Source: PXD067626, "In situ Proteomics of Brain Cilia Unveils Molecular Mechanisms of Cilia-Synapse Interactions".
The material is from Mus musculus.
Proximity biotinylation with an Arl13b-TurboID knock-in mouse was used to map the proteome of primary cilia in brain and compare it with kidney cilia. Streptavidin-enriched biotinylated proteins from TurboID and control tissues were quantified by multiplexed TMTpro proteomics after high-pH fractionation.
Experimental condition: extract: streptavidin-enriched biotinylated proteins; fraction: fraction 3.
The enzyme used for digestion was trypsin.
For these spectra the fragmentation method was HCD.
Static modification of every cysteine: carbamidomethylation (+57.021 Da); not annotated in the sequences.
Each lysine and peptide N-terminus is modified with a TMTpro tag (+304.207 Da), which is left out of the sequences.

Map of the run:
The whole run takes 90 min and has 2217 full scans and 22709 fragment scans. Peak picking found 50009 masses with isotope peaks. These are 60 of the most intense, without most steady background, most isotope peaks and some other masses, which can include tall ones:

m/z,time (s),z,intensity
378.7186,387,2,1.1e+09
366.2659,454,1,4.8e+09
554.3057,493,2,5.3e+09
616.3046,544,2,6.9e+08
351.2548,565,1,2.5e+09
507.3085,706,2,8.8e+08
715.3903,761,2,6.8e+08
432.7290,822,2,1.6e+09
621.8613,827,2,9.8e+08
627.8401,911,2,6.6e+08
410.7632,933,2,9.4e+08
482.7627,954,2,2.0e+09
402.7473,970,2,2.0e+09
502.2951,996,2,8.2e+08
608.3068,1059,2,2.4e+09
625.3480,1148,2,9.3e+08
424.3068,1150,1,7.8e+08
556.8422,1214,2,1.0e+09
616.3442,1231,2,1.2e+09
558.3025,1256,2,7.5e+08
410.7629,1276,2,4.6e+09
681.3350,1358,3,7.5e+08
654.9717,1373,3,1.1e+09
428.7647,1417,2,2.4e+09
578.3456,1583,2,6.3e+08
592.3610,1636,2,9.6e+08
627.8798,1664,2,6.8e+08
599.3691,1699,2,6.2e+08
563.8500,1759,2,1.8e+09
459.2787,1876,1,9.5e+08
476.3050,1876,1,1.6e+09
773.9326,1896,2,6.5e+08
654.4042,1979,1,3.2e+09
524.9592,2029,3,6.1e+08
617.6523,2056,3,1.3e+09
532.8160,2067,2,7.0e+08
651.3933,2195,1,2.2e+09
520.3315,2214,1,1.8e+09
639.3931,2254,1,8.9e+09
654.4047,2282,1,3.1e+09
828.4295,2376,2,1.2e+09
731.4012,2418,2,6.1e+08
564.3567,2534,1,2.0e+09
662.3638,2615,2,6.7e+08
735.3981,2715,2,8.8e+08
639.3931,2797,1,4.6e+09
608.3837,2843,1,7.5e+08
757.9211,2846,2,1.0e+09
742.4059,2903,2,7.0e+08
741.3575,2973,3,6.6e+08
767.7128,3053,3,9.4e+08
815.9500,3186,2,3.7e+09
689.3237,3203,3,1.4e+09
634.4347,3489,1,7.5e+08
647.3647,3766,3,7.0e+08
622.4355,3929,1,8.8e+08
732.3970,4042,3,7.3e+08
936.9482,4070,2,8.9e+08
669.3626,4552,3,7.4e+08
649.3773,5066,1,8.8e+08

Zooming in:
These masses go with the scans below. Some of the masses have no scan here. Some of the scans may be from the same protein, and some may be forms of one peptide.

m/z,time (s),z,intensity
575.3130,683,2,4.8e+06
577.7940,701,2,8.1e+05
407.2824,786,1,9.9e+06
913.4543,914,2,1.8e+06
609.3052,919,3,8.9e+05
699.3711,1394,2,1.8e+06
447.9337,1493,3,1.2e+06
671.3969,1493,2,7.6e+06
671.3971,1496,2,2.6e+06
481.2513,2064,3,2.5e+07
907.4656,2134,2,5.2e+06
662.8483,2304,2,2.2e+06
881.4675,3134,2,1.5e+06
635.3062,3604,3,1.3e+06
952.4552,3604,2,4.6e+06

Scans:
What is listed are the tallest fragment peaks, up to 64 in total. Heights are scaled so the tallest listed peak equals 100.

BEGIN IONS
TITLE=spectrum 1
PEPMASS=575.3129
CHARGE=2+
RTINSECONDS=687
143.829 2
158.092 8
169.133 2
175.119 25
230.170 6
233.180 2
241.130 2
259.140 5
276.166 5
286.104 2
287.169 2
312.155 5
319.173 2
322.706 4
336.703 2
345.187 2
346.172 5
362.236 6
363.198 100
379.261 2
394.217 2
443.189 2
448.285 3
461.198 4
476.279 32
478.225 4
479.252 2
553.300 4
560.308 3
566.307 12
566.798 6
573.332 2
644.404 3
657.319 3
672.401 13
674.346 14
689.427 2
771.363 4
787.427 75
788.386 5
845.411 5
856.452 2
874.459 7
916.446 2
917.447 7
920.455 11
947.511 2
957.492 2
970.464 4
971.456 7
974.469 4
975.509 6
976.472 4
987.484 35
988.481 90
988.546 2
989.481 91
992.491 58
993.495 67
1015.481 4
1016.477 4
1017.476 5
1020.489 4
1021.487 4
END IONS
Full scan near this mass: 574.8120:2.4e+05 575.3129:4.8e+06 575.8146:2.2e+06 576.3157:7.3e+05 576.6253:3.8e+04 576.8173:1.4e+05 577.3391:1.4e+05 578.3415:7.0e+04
Assigned peaks: 175.119 -> y1 +R, 276.166 -> y2 +T, 363.198 -> y3 +S, 478.225 -> y4 +N(+0.98), 674.346 -> y6 +PV, 788.386 -> y7 +N, 362.236 -> b1 +G, 476.279 -> b2 +N, 573.332 -> b3 +P, 672.401 -> b4 +V, 787.427 -> b5 +N(+0.98), 874.459 -> b6 +S, 975.509 -> b7 +T, 158.092 -> y1-17, 259.140 -> y2-17, 345.187 -> y3-18, 346.172 -> y3-17, 461.198 -> y4-17, 657.319 -> y6-17, 771.363 -> y7-17, 856.452 -> b6-18, 957.492 -> b7-18, 448.285 -> a2, 644.404 -> a4, 947.511 -> a7, 566.307 -> prec-18^2, 566.798 -> prec-17^2, 312.155 -> internal PVN(+0.98)
Rank 1: GNPVN(+0.98)STR
Probability correct: 99%
Alternative assignments: none close

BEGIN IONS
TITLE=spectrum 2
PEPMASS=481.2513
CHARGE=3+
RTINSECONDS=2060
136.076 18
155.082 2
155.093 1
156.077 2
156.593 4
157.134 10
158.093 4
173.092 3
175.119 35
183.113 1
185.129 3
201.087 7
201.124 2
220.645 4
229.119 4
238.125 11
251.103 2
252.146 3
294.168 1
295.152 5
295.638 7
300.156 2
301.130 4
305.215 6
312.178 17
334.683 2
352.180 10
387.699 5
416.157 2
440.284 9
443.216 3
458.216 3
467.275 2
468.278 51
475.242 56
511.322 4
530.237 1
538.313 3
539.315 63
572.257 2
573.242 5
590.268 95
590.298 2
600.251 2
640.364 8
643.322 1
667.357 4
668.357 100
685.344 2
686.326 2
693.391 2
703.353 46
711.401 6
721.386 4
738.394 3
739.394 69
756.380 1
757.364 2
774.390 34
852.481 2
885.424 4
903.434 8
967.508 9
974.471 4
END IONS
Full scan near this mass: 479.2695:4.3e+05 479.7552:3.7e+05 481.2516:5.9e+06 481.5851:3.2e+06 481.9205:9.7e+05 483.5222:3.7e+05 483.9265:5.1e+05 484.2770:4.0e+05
Assigned peaks: 175.119 -> y1 +R, 312.178 -> y2 +H, 156.593 -> y2^2, 475.242 -> y3 +Y, 238.125 -> y3^2, 590.268 -> y4 +D, 295.638 -> y4^2, 703.353 -> y5 +L, 352.180 -> y5^2, 774.390 -> y6 +A, 387.699 -> y6^2, 903.434 -> y7 +E, 974.471 -> y8 +A, 468.278 -> b1 +Y, 539.315 -> b2 +A, 668.357 -> b3 +E, 739.394 -> b4 +A, 852.481 -> b5 +L, 967.508 -> b6 +D, 158.093 -> y1-17, 294.168 -> y2-18, 295.152 -> y2-17, 458.216 -> y3-17, 572.257 -> y4-18, 573.242 -> y4-17, 685.344 -> y5-18, 686.326 -> y5-17, 756.380 -> y6-18, 757.364 -> y6-17, 885.424 -> y7-18, 443.216 -> y7-18^2, 721.386 -> b4-18, 440.284 -> a1, 511.322 -> a2, 640.364 -> a3, 711.401 -> a4, 157.134 -> internal AL-28, 173.092 -> internal AE-28, 185.129 -> internal AL, 201.087 -> internal AE, 201.124 -> internal LD-28, 229.119 -> internal LD, 300.156 -> internal ALD, 301.130 -> internal YH, 416.157 -> internal DYH, 136.076 -> Imm-Y, 305.215 -> whole tag
Rank 1: YAEALDYHR
Probability correct: 99%
Alternative assignments: none close

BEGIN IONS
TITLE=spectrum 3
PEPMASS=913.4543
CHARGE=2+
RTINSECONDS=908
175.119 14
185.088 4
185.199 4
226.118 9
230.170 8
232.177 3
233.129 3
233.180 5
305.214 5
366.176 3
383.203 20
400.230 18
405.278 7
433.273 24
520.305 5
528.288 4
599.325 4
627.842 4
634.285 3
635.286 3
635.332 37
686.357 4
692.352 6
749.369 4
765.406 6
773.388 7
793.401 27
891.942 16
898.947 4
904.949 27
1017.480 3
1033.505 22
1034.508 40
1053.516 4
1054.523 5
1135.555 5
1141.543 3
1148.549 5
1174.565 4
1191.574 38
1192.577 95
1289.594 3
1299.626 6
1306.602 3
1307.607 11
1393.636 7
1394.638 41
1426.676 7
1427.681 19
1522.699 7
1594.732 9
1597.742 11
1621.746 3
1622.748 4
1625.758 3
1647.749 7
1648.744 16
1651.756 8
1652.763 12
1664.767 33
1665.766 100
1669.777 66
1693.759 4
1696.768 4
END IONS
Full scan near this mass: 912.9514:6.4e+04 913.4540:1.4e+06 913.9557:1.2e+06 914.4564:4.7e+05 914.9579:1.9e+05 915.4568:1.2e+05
Assigned peaks: 175.119 -> y1 +R, 400.230 -> y3 +PQ, 528.288 -> y4 +Q, 599.325 -> y5 +A, 686.357 -> y6 +S, 773.388 -> y7 +S, 1033.505 -> y9 +PY, 1191.574 -> y11 +GT, 1306.602 -> y12 +D, 1393.636 -> y13 +S, 433.273 -> b1 +Q, 520.305 -> b2 +S, 635.332 -> b3 +D, 692.352 -> b4 +G, 793.401 -> b5 +T, 1053.516 -> b7 +PY, 1426.676 -> b11, 383.203 -> y3-17, 405.278 -> a1, 765.406 -> a5, 634.285 -> internal PYSSAQ, 305.214 -> whole tag, 1054.523 -> b7 13C
Rank 1: QSDGTPYSSAQPQR
Probability correct: 99%
Alternative assignments: none close

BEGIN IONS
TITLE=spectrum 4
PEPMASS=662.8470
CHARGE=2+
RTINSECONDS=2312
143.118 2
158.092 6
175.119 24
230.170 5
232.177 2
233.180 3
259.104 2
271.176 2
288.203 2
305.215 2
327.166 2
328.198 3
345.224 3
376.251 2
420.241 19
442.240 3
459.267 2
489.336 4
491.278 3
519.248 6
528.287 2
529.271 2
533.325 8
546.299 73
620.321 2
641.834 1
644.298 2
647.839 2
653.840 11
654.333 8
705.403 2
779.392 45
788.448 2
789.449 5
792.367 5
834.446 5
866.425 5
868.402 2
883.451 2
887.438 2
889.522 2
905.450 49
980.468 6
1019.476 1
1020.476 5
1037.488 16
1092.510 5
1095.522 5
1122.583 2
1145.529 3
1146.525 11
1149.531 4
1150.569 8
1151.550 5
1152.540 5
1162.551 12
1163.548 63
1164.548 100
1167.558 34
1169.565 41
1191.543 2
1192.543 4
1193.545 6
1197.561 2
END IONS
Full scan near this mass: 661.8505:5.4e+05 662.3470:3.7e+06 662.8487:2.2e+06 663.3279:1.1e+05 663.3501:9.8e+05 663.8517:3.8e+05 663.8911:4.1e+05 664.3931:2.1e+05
Assigned peaks: 175.119 -> y1 +R, 288.203 -> y2 +I, 345.224 -> y3 +G, 459.267 -> y4 +N, 546.299 -> y5 +S, 792.367 -> y7 +MD, 905.450 -> y8 +L, 420.241 -> b1 +D, 533.325 -> b2 +L, 779.392 -> b4 +MD, 866.425 -> b5 +S, 980.468 -> b6 +N, 1037.488 -> b7 +G, 1150.569 -> b8 +I, 158.092 -> y1-17, 271.176 -> y2-17, 328.198 -> y3-17, 442.240 -> y4-17, 528.287 -> y5-18, 529.271 -> y5-17, 644.298 -> y6-17, 887.438 -> y8-18, 1019.476 -> b7-18, 1122.583 -> a8, 653.840 -> prec-18^2, 654.333 -> prec-17^2, 259.104 -> internal SNG, 305.215 -> whole tag
Rank 1: DLMDSNGIR
Probability correct: 99%
Alternative assignments: none close

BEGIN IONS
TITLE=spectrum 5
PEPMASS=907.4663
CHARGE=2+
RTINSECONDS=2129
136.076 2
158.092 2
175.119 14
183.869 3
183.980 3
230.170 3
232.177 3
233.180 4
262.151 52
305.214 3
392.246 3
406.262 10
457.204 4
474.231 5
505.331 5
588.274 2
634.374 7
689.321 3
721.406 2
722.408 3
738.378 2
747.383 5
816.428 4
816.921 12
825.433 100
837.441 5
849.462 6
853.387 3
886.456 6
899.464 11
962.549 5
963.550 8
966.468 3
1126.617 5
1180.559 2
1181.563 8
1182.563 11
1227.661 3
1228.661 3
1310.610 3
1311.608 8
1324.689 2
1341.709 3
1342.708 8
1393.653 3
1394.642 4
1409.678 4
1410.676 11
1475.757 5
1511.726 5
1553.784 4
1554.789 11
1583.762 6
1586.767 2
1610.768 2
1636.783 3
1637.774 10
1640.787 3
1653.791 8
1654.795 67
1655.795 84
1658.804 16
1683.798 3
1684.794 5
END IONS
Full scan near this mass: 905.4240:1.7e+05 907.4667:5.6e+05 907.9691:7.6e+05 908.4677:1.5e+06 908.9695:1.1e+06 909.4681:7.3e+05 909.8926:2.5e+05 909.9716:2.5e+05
Assigned peaks: 175.119 -> y1 +R, 262.151 -> y2 +S, 474.231 -> y4 +PD, 588.274 -> y5 +N, 689.321 -> y6 +T, 1180.559 -> y10, 406.262 -> b1 +T, 505.331 -> b2 +V, 634.374 -> b3 +E, 721.406 -> b4 +S, 849.462 -> b5 +Q, 962.549 -> b6 +L, 158.092 -> y1-17, 457.204 -> y4-17, 136.076 -> Imm-Y, 305.214 -> whole tag
Rank 1: TVESQLYTNPDSR
Probability correct: 99%
Alternative assignments: none close

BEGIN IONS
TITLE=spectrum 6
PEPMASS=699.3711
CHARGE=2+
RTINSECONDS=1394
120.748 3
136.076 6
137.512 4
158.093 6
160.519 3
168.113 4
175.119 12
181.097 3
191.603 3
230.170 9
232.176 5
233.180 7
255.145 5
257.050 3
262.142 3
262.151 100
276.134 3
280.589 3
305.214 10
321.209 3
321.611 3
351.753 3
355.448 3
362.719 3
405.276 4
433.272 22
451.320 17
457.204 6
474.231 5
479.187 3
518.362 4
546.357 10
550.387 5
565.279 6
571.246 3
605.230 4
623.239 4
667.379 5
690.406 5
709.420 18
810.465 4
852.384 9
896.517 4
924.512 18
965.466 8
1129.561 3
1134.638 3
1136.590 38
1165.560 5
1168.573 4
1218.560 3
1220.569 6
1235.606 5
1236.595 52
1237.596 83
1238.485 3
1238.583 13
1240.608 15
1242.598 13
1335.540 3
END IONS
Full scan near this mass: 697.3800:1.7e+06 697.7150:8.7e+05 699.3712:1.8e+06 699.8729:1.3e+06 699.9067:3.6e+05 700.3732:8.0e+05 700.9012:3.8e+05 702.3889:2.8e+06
Against scan 5, this peptide measures about 416.19 Da lighter. Shared peaks include that scan's y1, y2 and y4. Moved by the same mass: that scan's b5 to 433.272 (b1 here), b6 to 546.357 (b2 here).
Assigned peaks: 175.119 -> y1 +R, 262.151 -> y2 +S, 474.231 -> y4 +PD, 852.384 -> y7 +YTN, 965.466 -> y8 +L, 433.272 -> b1 +Q, 546.357 -> b2 +L, 709.420 -> b3 +Y, 810.465 -> b4 +T, 924.512 -> b5 +N, 1136.590 -> b7 +PD, 158.093 -> y1-17, 457.204 -> y4-17, 571.246 -> y5-17, 405.276 -> a1, 518.362 -> a2, 896.517 -> a5, 136.076 -> Imm-Y, 305.214 -> whole tag
Rank 1: QLYTNPDSR
Probability correct: 99%
Alternative assignments: none close

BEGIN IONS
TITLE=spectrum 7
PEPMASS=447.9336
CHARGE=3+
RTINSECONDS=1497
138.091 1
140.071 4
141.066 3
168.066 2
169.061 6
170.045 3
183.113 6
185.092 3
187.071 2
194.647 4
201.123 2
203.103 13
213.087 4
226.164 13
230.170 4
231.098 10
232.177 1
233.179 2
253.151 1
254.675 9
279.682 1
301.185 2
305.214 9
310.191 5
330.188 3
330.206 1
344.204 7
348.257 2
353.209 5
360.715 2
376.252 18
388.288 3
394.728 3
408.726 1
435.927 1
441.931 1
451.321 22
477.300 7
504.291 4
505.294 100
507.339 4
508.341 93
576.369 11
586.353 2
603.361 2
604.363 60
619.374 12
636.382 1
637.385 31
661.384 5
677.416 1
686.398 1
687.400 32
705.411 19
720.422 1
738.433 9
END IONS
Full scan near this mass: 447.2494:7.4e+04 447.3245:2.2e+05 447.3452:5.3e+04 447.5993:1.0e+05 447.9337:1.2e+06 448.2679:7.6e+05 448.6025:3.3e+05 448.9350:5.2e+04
Assigned peaks: 451.321 -> y1 +K, 226.164 -> y1^2, 508.341 -> y2 +G, 254.675 -> y2^2, 637.385 -> y3 +E, 738.433 -> y4 +T, 376.252 -> b1 +A, 505.294 -> b2 +E, 604.363 -> b3 +V, 705.411 -> b4 +T, 619.374 -> y3-18, 310.191 -> y3-18^2, 720.422 -> y4-18, 360.715 -> y4-18^2, 586.353 -> b3-18, 687.400 -> b4-18, 348.257 -> a1, 477.300 -> a2, 576.369 -> a3, 677.416 -> a4, 441.931 -> prec-18^3, 169.061 -> internal EG-18, 183.113 -> internal VT-18, 187.071 -> internal EG, 201.123 -> internal VT, 203.103 -> internal TE-28, 213.087 -> internal TE-18, 231.098 -> internal TE, 305.214 -> whole tag
Rank 1: AEVTEGK
Probability correct: 99%
Alternative assignments: none close

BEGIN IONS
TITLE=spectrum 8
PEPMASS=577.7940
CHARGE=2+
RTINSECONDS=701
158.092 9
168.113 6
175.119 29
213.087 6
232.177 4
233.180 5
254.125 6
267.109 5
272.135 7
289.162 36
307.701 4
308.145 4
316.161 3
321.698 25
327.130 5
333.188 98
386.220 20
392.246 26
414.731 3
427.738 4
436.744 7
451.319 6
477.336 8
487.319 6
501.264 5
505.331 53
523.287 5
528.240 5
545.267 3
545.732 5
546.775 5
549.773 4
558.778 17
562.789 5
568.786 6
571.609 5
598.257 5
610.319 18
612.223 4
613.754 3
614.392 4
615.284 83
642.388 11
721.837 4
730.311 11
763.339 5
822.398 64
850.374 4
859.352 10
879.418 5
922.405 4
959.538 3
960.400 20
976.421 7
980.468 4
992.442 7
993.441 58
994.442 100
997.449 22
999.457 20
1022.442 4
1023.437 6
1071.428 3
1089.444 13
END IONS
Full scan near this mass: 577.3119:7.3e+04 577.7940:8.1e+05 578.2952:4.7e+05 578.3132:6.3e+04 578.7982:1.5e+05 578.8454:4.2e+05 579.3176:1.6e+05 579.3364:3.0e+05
Assigned peaks: 175.119 -> y1 +R, 333.188 -> y3 +GT, 545.267 -> y5 +PD, 763.339 -> y7 +MS, 392.246 -> b1 +S, 523.287 -> b2 +M, 610.319 -> b3 +S, 822.398 -> b5 +PD, 879.418 -> b6 +G, 980.468 -> b7 +T, 158.092 -> y1-17, 316.161 -> y3-17, 528.240 -> y5-17, 568.786 -> prec-18^2
Rank 1: SMSPDGTR
Probability correct: 98%
Alternative assignments: none close

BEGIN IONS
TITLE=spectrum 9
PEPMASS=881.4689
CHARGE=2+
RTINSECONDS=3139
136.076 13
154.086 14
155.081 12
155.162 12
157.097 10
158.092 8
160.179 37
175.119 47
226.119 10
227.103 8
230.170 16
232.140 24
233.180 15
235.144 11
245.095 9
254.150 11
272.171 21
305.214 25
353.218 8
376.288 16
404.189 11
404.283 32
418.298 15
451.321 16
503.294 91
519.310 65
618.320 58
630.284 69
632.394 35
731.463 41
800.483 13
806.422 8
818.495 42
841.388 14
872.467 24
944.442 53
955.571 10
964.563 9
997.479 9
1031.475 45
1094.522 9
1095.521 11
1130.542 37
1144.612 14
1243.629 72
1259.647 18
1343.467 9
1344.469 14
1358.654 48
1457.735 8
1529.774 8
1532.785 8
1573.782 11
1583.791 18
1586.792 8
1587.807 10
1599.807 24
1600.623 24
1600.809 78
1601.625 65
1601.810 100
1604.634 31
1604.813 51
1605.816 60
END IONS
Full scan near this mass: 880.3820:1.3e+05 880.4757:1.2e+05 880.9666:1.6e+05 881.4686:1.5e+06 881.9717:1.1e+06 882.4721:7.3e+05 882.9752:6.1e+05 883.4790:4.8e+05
Assigned peaks: 175.119 -> y1 +R, 503.294 -> y5, 618.320 -> y6 +N(+0.98), 944.442 -> y10, 1031.475 -> y11 +S, 1130.542 -> y12 +V, 1243.629 -> y13 +I, 1358.654 -> y14 +D, 404.283 -> b1 +V, 519.310 -> b2 +D, 632.394 -> b3 +I, 731.463 -> b4 +V, 818.495 -> b5 +S, 1144.612 -> b9, 1259.647 -> b10 +N(+0.98), 1587.807 -> b14, 158.092 -> y1-17, 800.483 -> b5-18, 376.288 -> a1, 872.467 -> prec-18^2, 155.081 -> internal PG, 305.214 -> whole tag
Rank 1: VDIVSPGGDN(+0.98)AGSLR
Probability correct: 99%
Alternative assignments: none close

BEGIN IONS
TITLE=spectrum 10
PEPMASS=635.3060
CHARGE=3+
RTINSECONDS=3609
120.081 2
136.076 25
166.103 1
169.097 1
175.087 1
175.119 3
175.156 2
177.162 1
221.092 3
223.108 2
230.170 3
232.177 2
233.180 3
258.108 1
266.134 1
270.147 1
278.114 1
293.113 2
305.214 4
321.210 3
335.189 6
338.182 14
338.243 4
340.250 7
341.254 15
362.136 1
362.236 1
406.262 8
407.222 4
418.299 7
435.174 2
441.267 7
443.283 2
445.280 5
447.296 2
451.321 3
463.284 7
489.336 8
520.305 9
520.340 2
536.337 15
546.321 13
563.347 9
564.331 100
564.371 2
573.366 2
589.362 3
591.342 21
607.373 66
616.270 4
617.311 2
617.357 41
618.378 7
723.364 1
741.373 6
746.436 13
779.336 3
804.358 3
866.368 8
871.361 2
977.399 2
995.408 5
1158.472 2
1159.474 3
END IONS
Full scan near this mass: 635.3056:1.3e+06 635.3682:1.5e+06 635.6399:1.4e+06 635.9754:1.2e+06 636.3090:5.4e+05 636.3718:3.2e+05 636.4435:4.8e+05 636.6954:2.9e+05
Assigned peaks: 175.119 -> y1 +R, 338.182 -> y2 +Y, 616.270 -> y4 +YD, 779.336 -> y5 +Y, 866.368 -> y6 +S, 995.408 -> y7 +E, 1158.472 -> y8 +Y, 418.299 -> b1 +I, 489.336 -> b2 +A, 618.378 -> b3 +E, 746.436 -> b4 +Q, 977.399 -> y7-18, 136.076 -> Imm-Y, 305.214 -> whole tag, 1159.474 -> y8 13C
Rank 1: IAEQYESYYDYR
Probability correct: 99%
Alternative assignments: none close

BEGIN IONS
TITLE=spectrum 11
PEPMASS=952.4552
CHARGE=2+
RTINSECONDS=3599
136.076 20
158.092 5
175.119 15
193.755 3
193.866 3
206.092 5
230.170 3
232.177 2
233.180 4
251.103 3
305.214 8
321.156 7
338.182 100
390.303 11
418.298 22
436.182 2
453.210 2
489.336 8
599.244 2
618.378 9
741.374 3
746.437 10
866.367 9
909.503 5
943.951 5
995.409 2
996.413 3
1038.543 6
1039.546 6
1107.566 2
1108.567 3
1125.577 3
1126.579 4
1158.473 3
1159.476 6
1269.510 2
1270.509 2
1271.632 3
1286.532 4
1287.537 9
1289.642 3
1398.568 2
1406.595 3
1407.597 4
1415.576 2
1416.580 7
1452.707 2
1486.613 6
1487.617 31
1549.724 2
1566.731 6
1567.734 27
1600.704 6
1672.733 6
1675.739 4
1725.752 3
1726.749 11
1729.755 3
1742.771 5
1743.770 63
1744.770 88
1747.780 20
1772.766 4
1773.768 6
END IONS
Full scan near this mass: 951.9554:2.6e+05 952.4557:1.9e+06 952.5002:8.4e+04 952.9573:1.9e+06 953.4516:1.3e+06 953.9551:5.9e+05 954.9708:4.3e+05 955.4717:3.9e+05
The same neutral mass as scan 10, at another charge and at about the same time. The peaks in common include scan 10's b2, b3, b4, y1, y2, y6, y7 and y8.
Assigned peaks: 175.119 -> y1 +R, 338.182 -> y2 +Y, 453.210 -> y3 +D, 866.367 -> y6 +SYY, 995.409 -> y7 +E, 1158.473 -> y8 +Y, 1286.532 -> y9 +Q, 1415.576 -> y10 +E, 1486.613 -> y11 +A, 418.298 -> b1 +I, 489.336 -> b2 +A, 618.378 -> b3 +E, 746.437 -> b4 +Q, 909.503 -> b5 +Y, 1038.543 -> b6 +E, 1125.577 -> b7 +S, 1566.731 -> b10 +YYD, 158.092 -> y1-17, 321.156 -> y2-17, 436.182 -> y3-17, 599.244 -> y4-17, 1269.510 -> y9-17, 1107.566 -> b7-18, 390.303 -> a1, 943.951 -> prec-17^2, 251.103 -> internal SY, 136.076 -> Imm-Y, 305.214 -> whole tag, 996.413 -> y7 13C, 1039.546 -> b6 13C, 1126.579 -> b7 13C, 1270.509 -> y9-17 13C
Rank 1: IAEQYESYYDYR
Probability correct: 99%
Alternative assignments: none close

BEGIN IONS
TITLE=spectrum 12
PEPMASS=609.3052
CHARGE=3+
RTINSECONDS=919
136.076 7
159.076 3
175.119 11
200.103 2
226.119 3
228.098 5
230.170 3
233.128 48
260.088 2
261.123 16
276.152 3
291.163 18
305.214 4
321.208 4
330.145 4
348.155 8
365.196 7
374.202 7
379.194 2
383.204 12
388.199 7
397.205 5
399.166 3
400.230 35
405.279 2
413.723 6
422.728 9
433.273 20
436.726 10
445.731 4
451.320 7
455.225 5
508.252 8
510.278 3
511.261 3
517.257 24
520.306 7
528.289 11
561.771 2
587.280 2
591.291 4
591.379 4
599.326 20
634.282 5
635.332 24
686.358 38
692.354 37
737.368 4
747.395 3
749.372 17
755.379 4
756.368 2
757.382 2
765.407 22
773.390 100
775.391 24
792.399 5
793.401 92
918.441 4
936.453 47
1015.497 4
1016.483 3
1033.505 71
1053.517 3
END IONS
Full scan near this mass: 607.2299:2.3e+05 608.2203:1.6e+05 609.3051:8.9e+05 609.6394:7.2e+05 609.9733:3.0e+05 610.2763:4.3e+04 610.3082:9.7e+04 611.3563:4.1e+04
Same neutral mass as scan 3, at another charge and at about the same time. The peaks in common include scan 3's b7, y1, y3, y4, y5, y6, y7 and y9.
Assigned peaks: 175.119 -> y1 +R, 400.230 -> y3 +PQ, 528.289 -> y4 +Q, 599.326 -> y5 +A, 686.358 -> y6 +S, 773.390 -> y7 +S, 936.453 -> y8 +Y, 1033.505 -> y9 +P, 517.257 -> y9^2, 433.273 -> b1 +Q, 520.306 -> b2 +S, 635.332 -> b3 +D, 692.354 -> b4 +G, 793.401 -> b5 +T, 1053.517 -> b7 +PY, 383.204 -> y3-17, 510.278 -> y4-18, 511.261 -> y4-17, 755.379 -> y7-18, 756.368 -> y7-17, 918.441 -> y8-18, 1015.497 -> y9-18, 1016.483 -> y9-17, 508.252 -> y9-18^2, 587.280 -> y11-18^2, 775.391 -> b5-18, 405.279 -> a1, 765.407 -> a5, 159.076 -> internal GT, 200.103 -> internal AQ, 226.119 -> internal QP, 233.128 -> internal PY-28, 260.088 -> internal SDG, 261.123 -> internal PY, 330.145 -> internal PYS-18, 348.155 -> internal PYS, 634.282 -> internal PYSSAQ, 136.076 -> Imm-Y, 305.214 -> whole tag
Rank 1: QSDGTPYSSAQPQR
Probability correct: 99%
Alternative assignments: none close

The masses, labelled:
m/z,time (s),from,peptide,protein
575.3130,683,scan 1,GNPVN(+0.98)STR,Gprin1
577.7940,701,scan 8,SMSPDGTR,Dock4
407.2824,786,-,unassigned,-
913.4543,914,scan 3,QSDGTPYSSAQPQR,Gprin1
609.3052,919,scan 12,QSDGTPYSSAQPQR,Gprin1
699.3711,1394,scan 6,QLYTNPDSR,Dock4
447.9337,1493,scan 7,AEVTEGK,Gprin1
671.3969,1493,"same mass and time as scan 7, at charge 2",AEVTEGK,Gprin1
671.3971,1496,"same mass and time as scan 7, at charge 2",AEVTEGK,Gprin1
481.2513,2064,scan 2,YAEALDYHR,Cdc16
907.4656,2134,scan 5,TVESQLYTNPDSR,Dock4
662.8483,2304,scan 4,DLMDSNGIR,Dnajc13
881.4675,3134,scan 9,VDIVSPGGDN(+0.98)AGSLR,Gprin1
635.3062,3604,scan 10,IAEQYESYYDYR,Dock4
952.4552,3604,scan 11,IAEQYESYYDYR,Dock4

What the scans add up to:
- Scans 1, 3, 7, 9 and 12: 4 peptides of G protein-regulated inducer of neurite outgrowth 1 (Gprin1, Q3UNH4). These scans cover residues 178-192, 452-458, 543-550 and 648-661 of its 932 residues.
- Scans 5, 6, 8, 10 and 11: 4 peptides of Dedicator of cytokinesis protein 4 (Dock4, P59764). These scans cover residues 815-827, 1288-1299 and 1627-1634 of its 1978 residues.